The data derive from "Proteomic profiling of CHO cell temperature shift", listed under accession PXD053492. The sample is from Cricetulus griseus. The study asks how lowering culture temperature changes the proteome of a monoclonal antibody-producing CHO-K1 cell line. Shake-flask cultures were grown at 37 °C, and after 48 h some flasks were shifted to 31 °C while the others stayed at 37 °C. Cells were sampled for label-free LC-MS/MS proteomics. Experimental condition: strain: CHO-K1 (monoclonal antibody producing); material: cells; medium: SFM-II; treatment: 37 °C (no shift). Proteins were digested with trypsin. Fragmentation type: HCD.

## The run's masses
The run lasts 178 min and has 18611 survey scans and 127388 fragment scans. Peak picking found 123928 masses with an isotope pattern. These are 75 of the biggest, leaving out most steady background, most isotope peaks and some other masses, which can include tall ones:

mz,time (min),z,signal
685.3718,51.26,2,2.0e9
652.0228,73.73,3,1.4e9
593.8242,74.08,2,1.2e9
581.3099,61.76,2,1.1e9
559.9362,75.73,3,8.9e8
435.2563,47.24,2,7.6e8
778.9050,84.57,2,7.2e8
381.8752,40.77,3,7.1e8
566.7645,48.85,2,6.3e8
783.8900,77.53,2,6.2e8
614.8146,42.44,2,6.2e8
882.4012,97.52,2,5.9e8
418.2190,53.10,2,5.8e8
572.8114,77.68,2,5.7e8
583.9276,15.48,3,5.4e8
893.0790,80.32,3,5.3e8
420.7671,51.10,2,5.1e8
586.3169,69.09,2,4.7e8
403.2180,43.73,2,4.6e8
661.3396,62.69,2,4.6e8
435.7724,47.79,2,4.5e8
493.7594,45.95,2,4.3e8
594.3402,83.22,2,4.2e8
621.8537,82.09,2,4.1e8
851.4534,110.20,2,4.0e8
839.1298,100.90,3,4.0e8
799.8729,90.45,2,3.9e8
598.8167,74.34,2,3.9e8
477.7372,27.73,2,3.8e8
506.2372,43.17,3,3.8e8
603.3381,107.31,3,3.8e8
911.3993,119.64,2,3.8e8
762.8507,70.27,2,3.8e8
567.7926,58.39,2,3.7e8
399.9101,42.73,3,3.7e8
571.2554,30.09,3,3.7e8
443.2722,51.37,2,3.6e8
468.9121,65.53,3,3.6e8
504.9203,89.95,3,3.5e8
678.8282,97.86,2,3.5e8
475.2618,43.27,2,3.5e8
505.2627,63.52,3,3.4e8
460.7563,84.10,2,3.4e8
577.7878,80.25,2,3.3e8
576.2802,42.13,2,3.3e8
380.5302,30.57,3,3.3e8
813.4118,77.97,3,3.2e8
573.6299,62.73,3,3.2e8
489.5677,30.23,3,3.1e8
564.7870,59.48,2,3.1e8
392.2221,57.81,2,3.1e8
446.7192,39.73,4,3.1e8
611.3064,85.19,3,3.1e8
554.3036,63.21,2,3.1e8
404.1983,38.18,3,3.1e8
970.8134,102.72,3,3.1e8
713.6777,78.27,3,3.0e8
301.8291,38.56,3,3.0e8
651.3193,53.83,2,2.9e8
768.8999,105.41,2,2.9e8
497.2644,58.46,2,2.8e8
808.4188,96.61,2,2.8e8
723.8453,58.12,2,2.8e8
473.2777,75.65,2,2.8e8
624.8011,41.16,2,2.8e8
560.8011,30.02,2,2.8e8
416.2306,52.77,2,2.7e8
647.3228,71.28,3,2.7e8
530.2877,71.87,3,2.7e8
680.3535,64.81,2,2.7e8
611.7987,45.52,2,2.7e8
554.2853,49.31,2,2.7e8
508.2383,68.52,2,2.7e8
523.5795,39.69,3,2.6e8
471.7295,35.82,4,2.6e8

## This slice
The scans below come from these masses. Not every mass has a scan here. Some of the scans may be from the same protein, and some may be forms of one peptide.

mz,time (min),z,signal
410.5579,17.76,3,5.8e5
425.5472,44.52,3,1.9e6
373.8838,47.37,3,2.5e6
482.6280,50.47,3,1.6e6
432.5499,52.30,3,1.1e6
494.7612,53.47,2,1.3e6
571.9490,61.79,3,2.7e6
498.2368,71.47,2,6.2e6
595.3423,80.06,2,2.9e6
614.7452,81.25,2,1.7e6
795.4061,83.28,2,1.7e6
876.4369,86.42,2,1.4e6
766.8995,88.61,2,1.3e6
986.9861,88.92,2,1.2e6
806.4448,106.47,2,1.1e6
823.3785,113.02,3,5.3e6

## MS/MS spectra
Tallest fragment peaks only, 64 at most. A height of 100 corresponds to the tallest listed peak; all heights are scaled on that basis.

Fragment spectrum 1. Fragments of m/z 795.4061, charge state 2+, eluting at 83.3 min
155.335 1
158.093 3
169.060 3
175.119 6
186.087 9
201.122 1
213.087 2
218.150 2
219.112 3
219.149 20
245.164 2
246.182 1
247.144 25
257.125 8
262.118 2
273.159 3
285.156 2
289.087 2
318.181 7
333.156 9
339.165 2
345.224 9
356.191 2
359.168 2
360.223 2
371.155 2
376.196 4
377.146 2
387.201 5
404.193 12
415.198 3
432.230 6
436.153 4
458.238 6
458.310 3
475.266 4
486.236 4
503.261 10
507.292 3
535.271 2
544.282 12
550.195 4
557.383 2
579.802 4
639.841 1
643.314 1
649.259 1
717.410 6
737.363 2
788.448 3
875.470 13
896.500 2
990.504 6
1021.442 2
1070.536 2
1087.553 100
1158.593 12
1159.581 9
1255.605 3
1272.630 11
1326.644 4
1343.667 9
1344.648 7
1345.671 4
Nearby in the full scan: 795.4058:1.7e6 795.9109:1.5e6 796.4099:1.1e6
Suggested sequence: VFANAPDSAC(+57.02)VIGLR [99%]
Assignments:
* 158.093 = y1-NH3
* 175.119 = y1
* 186.087 = int(AN)
* 213.087 = int(PD)
* 219.112 = int(FA)
* 219.149 = a2
* 247.144 = b2
* 257.125 = int(ANA)
* 318.181 = b3
* 333.156 = int(FAN)
* 345.224 = y3
* 371.155 = int(APDS)
* 404.193 = int(FANA)
* 415.198 = b4-NH3
* 432.230 = b4
* 458.310 = y4
* 475.266 = a5
* 486.236 = b5-NH3
* 503.261 = b5
* 535.271 = y10-H2O++
* 544.282 = y10++
* 557.383 = y5
* 579.802 = y11++
* 717.410 = y6
* 737.363 = y14-NH3++
* 788.448 = y7
* 875.470 = y8
* 990.504 = y9
* 1070.536 = y10-NH3
* 1087.553 = y10
* 1158.593 = y11
* 1255.605 = y12-NH3
* 1272.630 = y12
* 1326.644 = y13-NH3
* 1343.667 = y13

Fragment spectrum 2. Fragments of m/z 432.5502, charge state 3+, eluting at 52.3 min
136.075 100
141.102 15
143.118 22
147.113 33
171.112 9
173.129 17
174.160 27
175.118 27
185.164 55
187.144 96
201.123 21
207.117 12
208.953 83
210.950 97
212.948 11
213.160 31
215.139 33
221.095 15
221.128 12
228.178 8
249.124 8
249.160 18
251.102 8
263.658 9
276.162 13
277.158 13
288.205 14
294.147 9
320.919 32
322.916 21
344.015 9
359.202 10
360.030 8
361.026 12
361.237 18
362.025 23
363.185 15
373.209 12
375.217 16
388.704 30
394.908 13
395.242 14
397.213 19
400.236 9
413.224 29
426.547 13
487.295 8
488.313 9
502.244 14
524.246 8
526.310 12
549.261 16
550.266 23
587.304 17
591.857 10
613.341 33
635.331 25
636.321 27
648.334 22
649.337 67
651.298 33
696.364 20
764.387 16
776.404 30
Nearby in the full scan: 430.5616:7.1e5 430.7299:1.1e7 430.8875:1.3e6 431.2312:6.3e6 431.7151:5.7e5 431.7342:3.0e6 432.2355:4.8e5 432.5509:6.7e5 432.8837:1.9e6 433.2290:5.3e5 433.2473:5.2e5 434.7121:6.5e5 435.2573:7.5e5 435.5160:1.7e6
Suggested sequence: QDYIYSIHTR [99%]
Assignments:
* 136.075 = immonium Y
* 175.118 = y1
* 207.117 = y3++
* 263.658 = y4++
* 388.704 = y6++
* 413.224 = y3
* 426.547 = parent-H2O+++
* 526.310 = y4
* 613.341 = y5
* 776.404 = y6

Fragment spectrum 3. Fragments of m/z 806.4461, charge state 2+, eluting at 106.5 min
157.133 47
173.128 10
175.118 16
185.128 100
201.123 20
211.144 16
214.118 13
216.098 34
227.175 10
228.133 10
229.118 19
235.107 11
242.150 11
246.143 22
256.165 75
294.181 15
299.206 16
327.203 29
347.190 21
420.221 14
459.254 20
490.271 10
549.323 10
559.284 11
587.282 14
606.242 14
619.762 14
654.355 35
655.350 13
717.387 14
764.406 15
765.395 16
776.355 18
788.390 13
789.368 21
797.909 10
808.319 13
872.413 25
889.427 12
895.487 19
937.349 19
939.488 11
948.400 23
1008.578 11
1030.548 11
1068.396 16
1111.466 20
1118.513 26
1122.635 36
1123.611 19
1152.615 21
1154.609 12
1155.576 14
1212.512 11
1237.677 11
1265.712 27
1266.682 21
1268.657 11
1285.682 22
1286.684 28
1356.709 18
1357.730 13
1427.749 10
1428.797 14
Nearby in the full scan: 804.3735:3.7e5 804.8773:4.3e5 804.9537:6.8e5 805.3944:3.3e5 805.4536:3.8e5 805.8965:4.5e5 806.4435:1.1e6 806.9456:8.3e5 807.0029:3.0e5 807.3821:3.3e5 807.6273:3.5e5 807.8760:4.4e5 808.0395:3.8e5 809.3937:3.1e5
Suggested sequence: LAAAYNLLQHGITNL [99%]
Assignments:
* 157.133 = a2
* 185.128 = b2
* 214.118 = int(AAA)
* 216.098 = int(TN)
* 227.175 = int(LL)
* 228.133 = y2-H2O
* 229.118 = y2-NH3
* 235.107 = int(AY)
* 242.150 = int(LQ)
* 246.143 = y2
* 256.165 = b3
* 299.206 = a4
* 327.203 = b4
* 347.190 = y3
* 490.271 = b5
* 587.282 = b6-NH3
* 654.355 = y6
* 717.387 = b7
* 764.406 = y7-H2O
* 765.395 = y7-NH3
* 895.487 = y8
* 1008.578 = y9
* 1122.635 = y10
* 1152.615 = b11
* 1265.712 = b12
* 1268.657 = y11-NH3
* 1285.682 = y11
* 1286.684 = y11 M+1
* 1356.709 = y12
* 1427.749 = y13

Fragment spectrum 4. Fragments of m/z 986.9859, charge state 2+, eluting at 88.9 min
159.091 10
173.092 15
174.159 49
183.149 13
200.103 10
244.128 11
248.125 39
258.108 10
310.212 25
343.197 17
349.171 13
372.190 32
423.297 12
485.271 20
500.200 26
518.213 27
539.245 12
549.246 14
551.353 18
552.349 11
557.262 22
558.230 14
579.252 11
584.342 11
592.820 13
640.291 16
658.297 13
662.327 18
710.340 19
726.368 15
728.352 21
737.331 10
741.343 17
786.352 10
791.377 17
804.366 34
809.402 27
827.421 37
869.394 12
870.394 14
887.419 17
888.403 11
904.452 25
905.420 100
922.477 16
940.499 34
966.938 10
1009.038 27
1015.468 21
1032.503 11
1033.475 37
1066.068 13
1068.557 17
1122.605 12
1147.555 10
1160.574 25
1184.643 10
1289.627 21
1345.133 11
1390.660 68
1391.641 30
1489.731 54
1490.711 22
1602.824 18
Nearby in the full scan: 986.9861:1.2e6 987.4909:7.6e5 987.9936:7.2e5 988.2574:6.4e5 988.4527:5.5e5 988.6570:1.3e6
Suggested sequence: EATDTPIVIQPASATETTQ [99%]
Assignments:
* 173.092 = a2
* 248.125 = y2
* 310.212 = int(PIV)
* 349.171 = y3
* 423.297 = int(PIVI)
* 500.200 = b5-H2O
* 518.213 = b5
* 551.353 = int(PIVIQ)
* 579.252 = y5
* 710.340 = b7-H2O
* 728.352 = b7
* 737.331 = y7
* 809.402 = b8-H2O
* 827.421 = b8
* 887.419 = y9-H2O
* 888.403 = y9-NH3
* 905.420 = y9
* 922.477 = b9-H2O
* 940.499 = b9
* 1015.468 = y10-H2O
* 1033.475 = y10
* 1068.557 = b10

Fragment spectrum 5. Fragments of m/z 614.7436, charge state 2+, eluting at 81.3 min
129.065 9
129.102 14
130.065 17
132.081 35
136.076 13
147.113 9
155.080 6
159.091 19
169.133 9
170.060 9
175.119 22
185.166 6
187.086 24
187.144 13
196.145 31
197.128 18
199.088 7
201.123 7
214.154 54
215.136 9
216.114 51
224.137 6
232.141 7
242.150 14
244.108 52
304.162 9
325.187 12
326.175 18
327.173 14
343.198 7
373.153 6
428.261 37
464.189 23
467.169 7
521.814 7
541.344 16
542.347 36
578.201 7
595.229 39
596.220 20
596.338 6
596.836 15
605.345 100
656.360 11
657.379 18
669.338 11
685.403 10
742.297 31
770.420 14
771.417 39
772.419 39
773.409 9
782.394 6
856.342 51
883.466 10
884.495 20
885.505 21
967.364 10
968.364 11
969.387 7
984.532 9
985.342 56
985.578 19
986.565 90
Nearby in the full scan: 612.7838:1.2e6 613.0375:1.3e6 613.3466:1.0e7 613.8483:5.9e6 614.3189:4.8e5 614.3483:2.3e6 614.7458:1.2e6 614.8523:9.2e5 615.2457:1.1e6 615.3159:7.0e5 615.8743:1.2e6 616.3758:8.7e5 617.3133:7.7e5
Suggested sequence: GWENFMC(+57.02)ER [99%]
Assignments:
* 159.091 = immonium W
* 175.119 = y1
* 216.114 = a2
* 244.108 = b2
* 304.162 = y2
* 373.153 = b3
* 464.189 = y3
* 578.201 = y4-NH3
* 595.229 = y4
* 742.297 = y5
* 856.342 = y6
* 967.364 = y7-H2O
* 968.364 = y7-NH3

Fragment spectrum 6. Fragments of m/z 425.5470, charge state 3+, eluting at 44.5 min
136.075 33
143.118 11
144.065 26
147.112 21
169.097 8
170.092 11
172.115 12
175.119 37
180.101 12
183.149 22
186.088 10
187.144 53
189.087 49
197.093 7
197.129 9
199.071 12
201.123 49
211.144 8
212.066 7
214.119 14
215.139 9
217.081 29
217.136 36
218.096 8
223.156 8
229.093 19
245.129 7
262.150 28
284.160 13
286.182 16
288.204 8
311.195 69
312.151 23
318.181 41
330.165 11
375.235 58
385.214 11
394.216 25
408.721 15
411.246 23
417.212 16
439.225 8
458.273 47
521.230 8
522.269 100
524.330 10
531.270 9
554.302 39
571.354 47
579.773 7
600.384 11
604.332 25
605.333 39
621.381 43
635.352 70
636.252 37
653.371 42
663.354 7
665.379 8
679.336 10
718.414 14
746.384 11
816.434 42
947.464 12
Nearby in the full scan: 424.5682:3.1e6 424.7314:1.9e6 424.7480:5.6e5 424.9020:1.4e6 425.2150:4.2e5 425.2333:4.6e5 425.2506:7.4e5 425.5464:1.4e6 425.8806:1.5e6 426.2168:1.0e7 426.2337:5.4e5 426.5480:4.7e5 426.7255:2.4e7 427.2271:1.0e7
Suggested sequence: VNNMYVEHLR [99%]
Assignments:
* 136.075 = immonium Y
* 175.119 = y1
* 197.093 = b2-NH3
* 214.119 = b2
* 288.204 = y2
* 318.181 = y5-H2O++
* 408.721 = y6++
* 554.302 = y4
* 579.773 = y9-NH3++
* 653.371 = y5
* 816.434 = y6
Likely interfering peptide: DTLM(+15.99)ISR/2 at m/z 426.22, with b2 217.081, y2 262.150, b3 330.165, y3 375.235, y4 522.269, y5 635.352

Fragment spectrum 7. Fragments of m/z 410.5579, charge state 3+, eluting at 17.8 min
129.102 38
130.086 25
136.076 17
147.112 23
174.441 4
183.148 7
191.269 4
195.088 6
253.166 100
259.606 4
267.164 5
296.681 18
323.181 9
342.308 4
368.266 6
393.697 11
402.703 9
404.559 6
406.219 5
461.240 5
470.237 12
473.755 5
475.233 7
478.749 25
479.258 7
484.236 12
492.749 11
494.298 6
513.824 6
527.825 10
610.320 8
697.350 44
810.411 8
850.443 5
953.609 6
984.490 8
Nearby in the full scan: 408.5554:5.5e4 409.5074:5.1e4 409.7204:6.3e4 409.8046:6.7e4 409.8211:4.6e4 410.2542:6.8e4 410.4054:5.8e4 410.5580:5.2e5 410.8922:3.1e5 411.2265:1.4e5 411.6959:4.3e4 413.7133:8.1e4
Suggested sequence: HGKPISSNYVK [99%]
Assignments:
* 129.102 = y1-H2O
* 130.086 = y1-NH3
* 136.076 = immonium Y
* 147.112 = y1
* 195.088 = b2
* 267.164 = b5++
* 323.181 = b3
* 402.703 = b8-NH3++
* 404.559 = parent-H2O+++
* 484.236 = b9-NH3++
* 492.749 = b9++
* 610.320 = y5
* 697.350 = y6
* 984.490 = b9

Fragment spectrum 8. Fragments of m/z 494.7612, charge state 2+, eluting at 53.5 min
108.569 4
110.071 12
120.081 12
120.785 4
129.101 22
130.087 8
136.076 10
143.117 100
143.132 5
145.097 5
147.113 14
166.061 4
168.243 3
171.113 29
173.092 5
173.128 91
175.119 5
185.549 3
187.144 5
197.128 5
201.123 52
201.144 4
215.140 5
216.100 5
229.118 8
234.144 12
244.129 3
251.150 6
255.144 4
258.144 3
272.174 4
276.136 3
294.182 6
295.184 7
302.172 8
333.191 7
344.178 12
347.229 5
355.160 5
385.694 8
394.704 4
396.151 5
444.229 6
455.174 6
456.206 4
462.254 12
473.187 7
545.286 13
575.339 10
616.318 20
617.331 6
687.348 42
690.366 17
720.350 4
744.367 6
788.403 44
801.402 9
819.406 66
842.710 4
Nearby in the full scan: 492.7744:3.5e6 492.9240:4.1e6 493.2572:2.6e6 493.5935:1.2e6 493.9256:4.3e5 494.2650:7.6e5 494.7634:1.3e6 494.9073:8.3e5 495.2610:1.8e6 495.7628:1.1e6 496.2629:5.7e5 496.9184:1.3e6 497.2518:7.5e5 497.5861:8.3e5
Suggested sequence: SITAALC(+57.02)PR [90%]
Assignments:
* 173.128 = a2
* 175.119 = y1
* 201.123 = b2
* 244.129 = int(TAA)
* 255.144 = y2-NH3
* 272.174 = y2
* 302.172 = b3
* 344.178 = y6++
* 385.694 = y7-H2O++
* 394.704 = y7++
* 545.286 = y4
* 616.318 = y5
* 687.348 = y6
* 788.403 = y7

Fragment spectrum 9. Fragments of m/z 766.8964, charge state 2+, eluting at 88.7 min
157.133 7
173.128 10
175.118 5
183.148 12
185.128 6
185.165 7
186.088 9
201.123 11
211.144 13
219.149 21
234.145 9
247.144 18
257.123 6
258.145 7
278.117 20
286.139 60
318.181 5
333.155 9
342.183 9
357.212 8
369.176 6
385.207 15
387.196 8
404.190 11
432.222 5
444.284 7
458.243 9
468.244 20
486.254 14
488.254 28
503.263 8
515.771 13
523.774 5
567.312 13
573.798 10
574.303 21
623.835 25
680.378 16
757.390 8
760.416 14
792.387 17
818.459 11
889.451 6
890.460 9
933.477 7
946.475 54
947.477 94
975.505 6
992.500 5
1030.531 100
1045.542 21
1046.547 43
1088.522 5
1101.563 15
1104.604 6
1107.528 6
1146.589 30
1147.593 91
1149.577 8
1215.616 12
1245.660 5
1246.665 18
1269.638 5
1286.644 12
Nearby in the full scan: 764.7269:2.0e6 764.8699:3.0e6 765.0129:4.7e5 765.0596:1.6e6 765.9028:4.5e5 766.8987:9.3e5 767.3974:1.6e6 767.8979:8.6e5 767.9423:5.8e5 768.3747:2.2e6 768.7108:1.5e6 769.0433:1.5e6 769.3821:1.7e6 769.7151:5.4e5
Relative to scan 1, this peptide measures about 57.02 Da lighter. The peaks in common include scan 1's b2, b3, b4, b5 and y1. Shifted by that mass, divided by the ion's charge: that scan's y8 to 818.459, y9 to 933.477, y10 to 1030.531, y10++ to 515.771, y11 to 1101.563.
Suggested sequence: VFANAPDSACVIGLR [99%]
Assignments:
* 175.118 = y1
* 219.149 = a2
* 247.144 = b2
* 257.123 = int(ANA)
* 318.181 = b3
* 333.155 = int(FAN)
* 404.190 = int(FANA)
* 432.222 = b4
* 458.243 = y9-H2O++
* 503.263 = b5
* 515.771 = y10++
* 818.459 = y8
* 933.477 = y9
* 1030.531 = y10
* 1101.563 = y11
* 1215.616 = y12
* 1269.638 = y13-NH3
* 1286.644 = y13

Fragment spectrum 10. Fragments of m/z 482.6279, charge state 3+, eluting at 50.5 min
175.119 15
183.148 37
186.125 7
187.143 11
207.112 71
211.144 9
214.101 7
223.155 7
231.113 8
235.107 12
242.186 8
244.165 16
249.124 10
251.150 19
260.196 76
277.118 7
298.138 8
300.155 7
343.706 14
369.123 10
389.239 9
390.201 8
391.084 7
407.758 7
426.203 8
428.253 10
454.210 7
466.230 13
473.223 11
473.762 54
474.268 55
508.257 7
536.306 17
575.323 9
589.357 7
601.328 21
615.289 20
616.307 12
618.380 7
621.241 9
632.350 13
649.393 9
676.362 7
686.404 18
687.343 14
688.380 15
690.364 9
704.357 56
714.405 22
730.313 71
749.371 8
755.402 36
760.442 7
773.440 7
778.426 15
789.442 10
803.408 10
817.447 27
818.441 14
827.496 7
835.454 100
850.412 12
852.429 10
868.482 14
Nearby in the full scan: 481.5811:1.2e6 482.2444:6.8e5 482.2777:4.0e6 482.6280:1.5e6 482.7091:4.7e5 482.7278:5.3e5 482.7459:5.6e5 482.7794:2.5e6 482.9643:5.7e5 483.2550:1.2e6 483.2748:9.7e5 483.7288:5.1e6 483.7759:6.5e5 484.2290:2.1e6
Suggested sequence: KKVVAFSPVTELK [90%]
Assignments:
* 242.186 = y2-H2O
* 260.196 = y2
* 343.706 = y6++
* 389.239 = y3
* 589.357 = y5
* 686.404 = y6
* 773.440 = y7
Likely interfering peptide: KGEIFELK/2 at m/z 482.28, with b2 186.125, y4 536.306, y5 649.393, b6 704.357, b7 817.447, y7 835.454

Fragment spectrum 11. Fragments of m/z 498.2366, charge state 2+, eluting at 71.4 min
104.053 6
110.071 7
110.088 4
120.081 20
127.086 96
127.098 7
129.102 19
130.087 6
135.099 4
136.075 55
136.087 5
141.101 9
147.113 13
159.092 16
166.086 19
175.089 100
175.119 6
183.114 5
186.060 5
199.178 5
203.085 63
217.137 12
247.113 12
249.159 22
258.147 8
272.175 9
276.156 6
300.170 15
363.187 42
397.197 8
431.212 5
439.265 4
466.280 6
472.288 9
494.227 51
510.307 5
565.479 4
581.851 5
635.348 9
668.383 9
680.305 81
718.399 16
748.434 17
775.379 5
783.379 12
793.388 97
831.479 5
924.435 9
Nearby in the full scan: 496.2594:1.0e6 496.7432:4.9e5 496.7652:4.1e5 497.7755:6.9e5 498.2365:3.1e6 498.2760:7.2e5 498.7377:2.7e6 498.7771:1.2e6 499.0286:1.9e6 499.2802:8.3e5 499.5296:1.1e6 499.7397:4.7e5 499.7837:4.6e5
Suggested sequence: AMLWMSEK [99%]
Assignments:
* 104.053 = immonium M
* 129.102 = y1-H2O
* 130.087 = y1-NH3
* 147.113 = y1
* 159.092 = immonium W
* 175.089 = a2
* 203.085 = b2
* 258.147 = y2-H2O
* 272.175 = int(LW-CO)
* 276.156 = y2
* 300.170 = int(LW)
* 363.187 = y3
* 397.197 = y6++
* 431.212 = int(MLW)
* 494.227 = y4
* 680.305 = y5
* 775.379 = y6-H2O
* 793.388 = y6
* 924.435 = y7

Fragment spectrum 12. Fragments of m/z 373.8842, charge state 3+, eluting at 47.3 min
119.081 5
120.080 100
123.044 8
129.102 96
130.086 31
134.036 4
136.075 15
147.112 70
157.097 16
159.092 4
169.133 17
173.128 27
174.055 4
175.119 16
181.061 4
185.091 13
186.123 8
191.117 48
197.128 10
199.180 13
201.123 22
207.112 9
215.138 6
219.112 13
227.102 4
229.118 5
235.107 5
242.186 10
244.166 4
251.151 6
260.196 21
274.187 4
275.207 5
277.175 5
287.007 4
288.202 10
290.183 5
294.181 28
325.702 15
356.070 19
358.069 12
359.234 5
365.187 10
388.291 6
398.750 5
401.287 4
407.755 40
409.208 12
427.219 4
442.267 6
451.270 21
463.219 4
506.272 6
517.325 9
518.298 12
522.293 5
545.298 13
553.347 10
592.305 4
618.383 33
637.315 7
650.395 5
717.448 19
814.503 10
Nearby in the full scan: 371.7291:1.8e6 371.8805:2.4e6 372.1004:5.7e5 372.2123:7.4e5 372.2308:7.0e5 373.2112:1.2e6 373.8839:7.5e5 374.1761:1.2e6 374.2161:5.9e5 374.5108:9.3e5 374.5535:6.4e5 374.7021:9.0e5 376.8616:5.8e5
Suggested sequence: AFSPVTELKK [99%]
Assignments:
* 120.080 = immonium F
* 129.102 = y1-H2O
* 130.086 = y1-NH3
* 147.112 = y1
* 157.097 = int(SP-CO)
* 169.133 = int(PV-CO)
* 173.128 = int(VT-CO)
* 185.091 = int(SP)
* 191.117 = a2
* 197.128 = int(PV)
* 201.123 = int(VT)
* 207.112 = int(FS-CO)
* 219.112 = b2
* 235.107 = int(FS)
* 242.186 = int(LK)
* 275.207 = y2
* 388.291 = y3
* 398.750 = y7-H2O++
* 407.755 = y7++
* 427.219 = int(PVTE)
* 442.267 = y8-H2O++
* 451.270 = y8++
* 618.383 = y5
* 717.448 = y6
* 814.503 = y7

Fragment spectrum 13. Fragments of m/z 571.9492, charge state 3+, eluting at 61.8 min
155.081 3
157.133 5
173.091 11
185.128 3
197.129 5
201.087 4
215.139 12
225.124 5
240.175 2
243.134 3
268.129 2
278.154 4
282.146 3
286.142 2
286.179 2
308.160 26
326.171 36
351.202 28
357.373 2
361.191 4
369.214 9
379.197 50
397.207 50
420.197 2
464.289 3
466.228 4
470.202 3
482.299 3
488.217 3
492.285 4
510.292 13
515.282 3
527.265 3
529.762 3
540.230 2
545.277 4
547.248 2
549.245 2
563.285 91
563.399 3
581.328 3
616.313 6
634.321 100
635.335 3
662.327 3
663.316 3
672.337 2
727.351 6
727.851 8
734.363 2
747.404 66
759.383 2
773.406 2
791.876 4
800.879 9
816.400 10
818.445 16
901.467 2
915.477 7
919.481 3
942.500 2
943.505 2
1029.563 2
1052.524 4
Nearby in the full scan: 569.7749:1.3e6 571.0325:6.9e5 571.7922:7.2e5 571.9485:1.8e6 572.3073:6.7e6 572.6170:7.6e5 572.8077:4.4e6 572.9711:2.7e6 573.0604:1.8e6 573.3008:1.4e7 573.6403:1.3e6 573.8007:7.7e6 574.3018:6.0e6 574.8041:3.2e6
Suggested sequence: IEQQYHVGPLEMNR [90%]
Assignments:
* 215.139 = a2
* 225.124 = b2-H2O
* 243.134 = b2
* 420.197 = y3
* 549.245 = y4
* 634.321 = a5
* 662.327 = b5
* 663.316 = y11-H2O++
* 672.337 = y11++
* 727.351 = y12-H2O++
* 727.851 = y12-NH3++
* 759.383 = y6
* 791.876 = y13-H2O++
* 800.879 = y13++
* 816.400 = y7
* 915.477 = y8
* 1052.524 = b9

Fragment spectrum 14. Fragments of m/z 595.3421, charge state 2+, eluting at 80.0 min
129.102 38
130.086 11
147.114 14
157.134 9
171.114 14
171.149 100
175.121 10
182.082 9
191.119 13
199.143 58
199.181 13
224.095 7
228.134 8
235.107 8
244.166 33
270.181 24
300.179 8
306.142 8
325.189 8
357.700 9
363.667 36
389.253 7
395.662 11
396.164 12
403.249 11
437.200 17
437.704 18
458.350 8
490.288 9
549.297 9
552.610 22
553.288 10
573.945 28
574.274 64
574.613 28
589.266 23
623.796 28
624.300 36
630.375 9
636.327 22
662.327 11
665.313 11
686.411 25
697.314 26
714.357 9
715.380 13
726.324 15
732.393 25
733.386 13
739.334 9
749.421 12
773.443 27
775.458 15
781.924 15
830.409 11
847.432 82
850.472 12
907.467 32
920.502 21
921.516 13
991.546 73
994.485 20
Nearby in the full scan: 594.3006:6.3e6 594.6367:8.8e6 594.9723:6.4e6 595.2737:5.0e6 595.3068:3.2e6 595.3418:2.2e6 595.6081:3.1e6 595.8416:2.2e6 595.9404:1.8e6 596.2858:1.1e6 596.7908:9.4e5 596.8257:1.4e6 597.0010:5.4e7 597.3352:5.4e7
Suggested sequence: VVAFSPVTELK [99%]
Assignments:
* 129.102 = y1-H2O
* 130.086 = y1-NH3
* 147.114 = y1
* 171.149 = a2
* 199.143 = b2
* 270.181 = b3
* 306.142 = int(AFS)
* 490.288 = y4
* 686.411 = y6
* 773.443 = y7
* 920.502 = y8
* 991.546 = y9

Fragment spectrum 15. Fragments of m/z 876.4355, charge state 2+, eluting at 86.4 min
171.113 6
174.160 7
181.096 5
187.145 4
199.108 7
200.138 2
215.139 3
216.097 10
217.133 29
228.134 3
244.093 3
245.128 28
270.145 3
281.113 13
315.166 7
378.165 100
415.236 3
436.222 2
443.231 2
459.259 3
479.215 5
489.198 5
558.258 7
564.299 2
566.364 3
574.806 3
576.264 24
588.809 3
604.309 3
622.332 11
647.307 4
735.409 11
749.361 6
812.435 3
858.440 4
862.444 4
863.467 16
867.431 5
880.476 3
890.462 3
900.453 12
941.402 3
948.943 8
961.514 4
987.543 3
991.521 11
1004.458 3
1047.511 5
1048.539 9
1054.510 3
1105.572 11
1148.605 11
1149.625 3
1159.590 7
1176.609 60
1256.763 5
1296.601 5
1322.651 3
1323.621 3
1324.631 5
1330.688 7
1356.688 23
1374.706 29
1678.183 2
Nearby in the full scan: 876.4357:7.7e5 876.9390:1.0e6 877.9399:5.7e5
Suggested sequence: TNVLGHLQQGGAPTPFD [99%]
Assignments:
* 171.113 = int(LG)
* 181.096 = int(PT-H2O)
* 199.108 = int(PT)
* 216.097 = b2
* 217.133 = int(PF-CO)
* 245.128 = int(PF)
* 270.145 = int(APT)
* 281.113 = y2
* 315.166 = b3
* 378.165 = y3
* 443.231 = int(PTPF)
* 479.215 = y4
* 558.258 = y5-H2O
* 576.264 = y5
* 588.809 = b12++
* 604.309 = b6-H2O
* 622.332 = b6
* 647.307 = y6
* 735.409 = b7
* 863.467 = b8
* 867.431 = parent-H2O++
* 991.521 = b9
* 1048.539 = b10
* 1105.572 = b11
* 1159.590 = b12-NH3
* 1176.609 = b12
* 1324.631 = y13
* 1356.688 = b14-H2O
* 1374.706 = b14

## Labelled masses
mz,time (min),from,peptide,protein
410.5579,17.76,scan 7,HGKPISSNYVK,Pfkl
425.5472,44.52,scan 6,VNNMYVEHLR,Man2b2
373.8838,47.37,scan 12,AFSPVTELKK,Pfkl
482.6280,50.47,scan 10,KKVVAFSPVTELK,Pfkl
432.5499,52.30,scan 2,QDYIYSIHTR,Man2b2
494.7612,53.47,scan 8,SITAALC(+57.02)PR,Man2b2
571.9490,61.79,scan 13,IEQQYHVGPLEMNR,Man2b2
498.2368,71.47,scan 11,AMLWMSEK,Pfkl
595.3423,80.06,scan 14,VVAFSPVTELK,Pfkl
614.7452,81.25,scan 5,GWENFMC(+57.02)ER,Pfkl
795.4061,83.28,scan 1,VFANAPDSAC(+57.02)VIGLR,Pfkl
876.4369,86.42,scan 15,TNVLGHLQQGGAPTPFD,Pfkl
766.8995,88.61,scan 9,VFANAPDSACVIGLR,Pfkl
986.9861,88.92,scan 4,EATDTPIVIQPASATETTQ,Dnajc5
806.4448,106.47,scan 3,LAAAYNLLQHGITNL,Pfkl
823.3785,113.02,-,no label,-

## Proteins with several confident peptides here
- Scans 1, 3, 5, 7, 9, 10, 11, 12, 14 and 15: 9 peptides of ATP-dependent 6-phosphofructokinase (Pfkl, A0A8C2M7T8). These scans cover residues 99-113, 238-246, 270-280, 655-671, 682-689 and 699-727 of its 780 residues.
- Scans 2, 6, 8 and 13: 4 peptides of Alpha-mannosidase (Man2b2, A0A8C2MGN8). These scans cover residues 431-440, 669-678, 695-708 and 824-832 of its 1006 residues.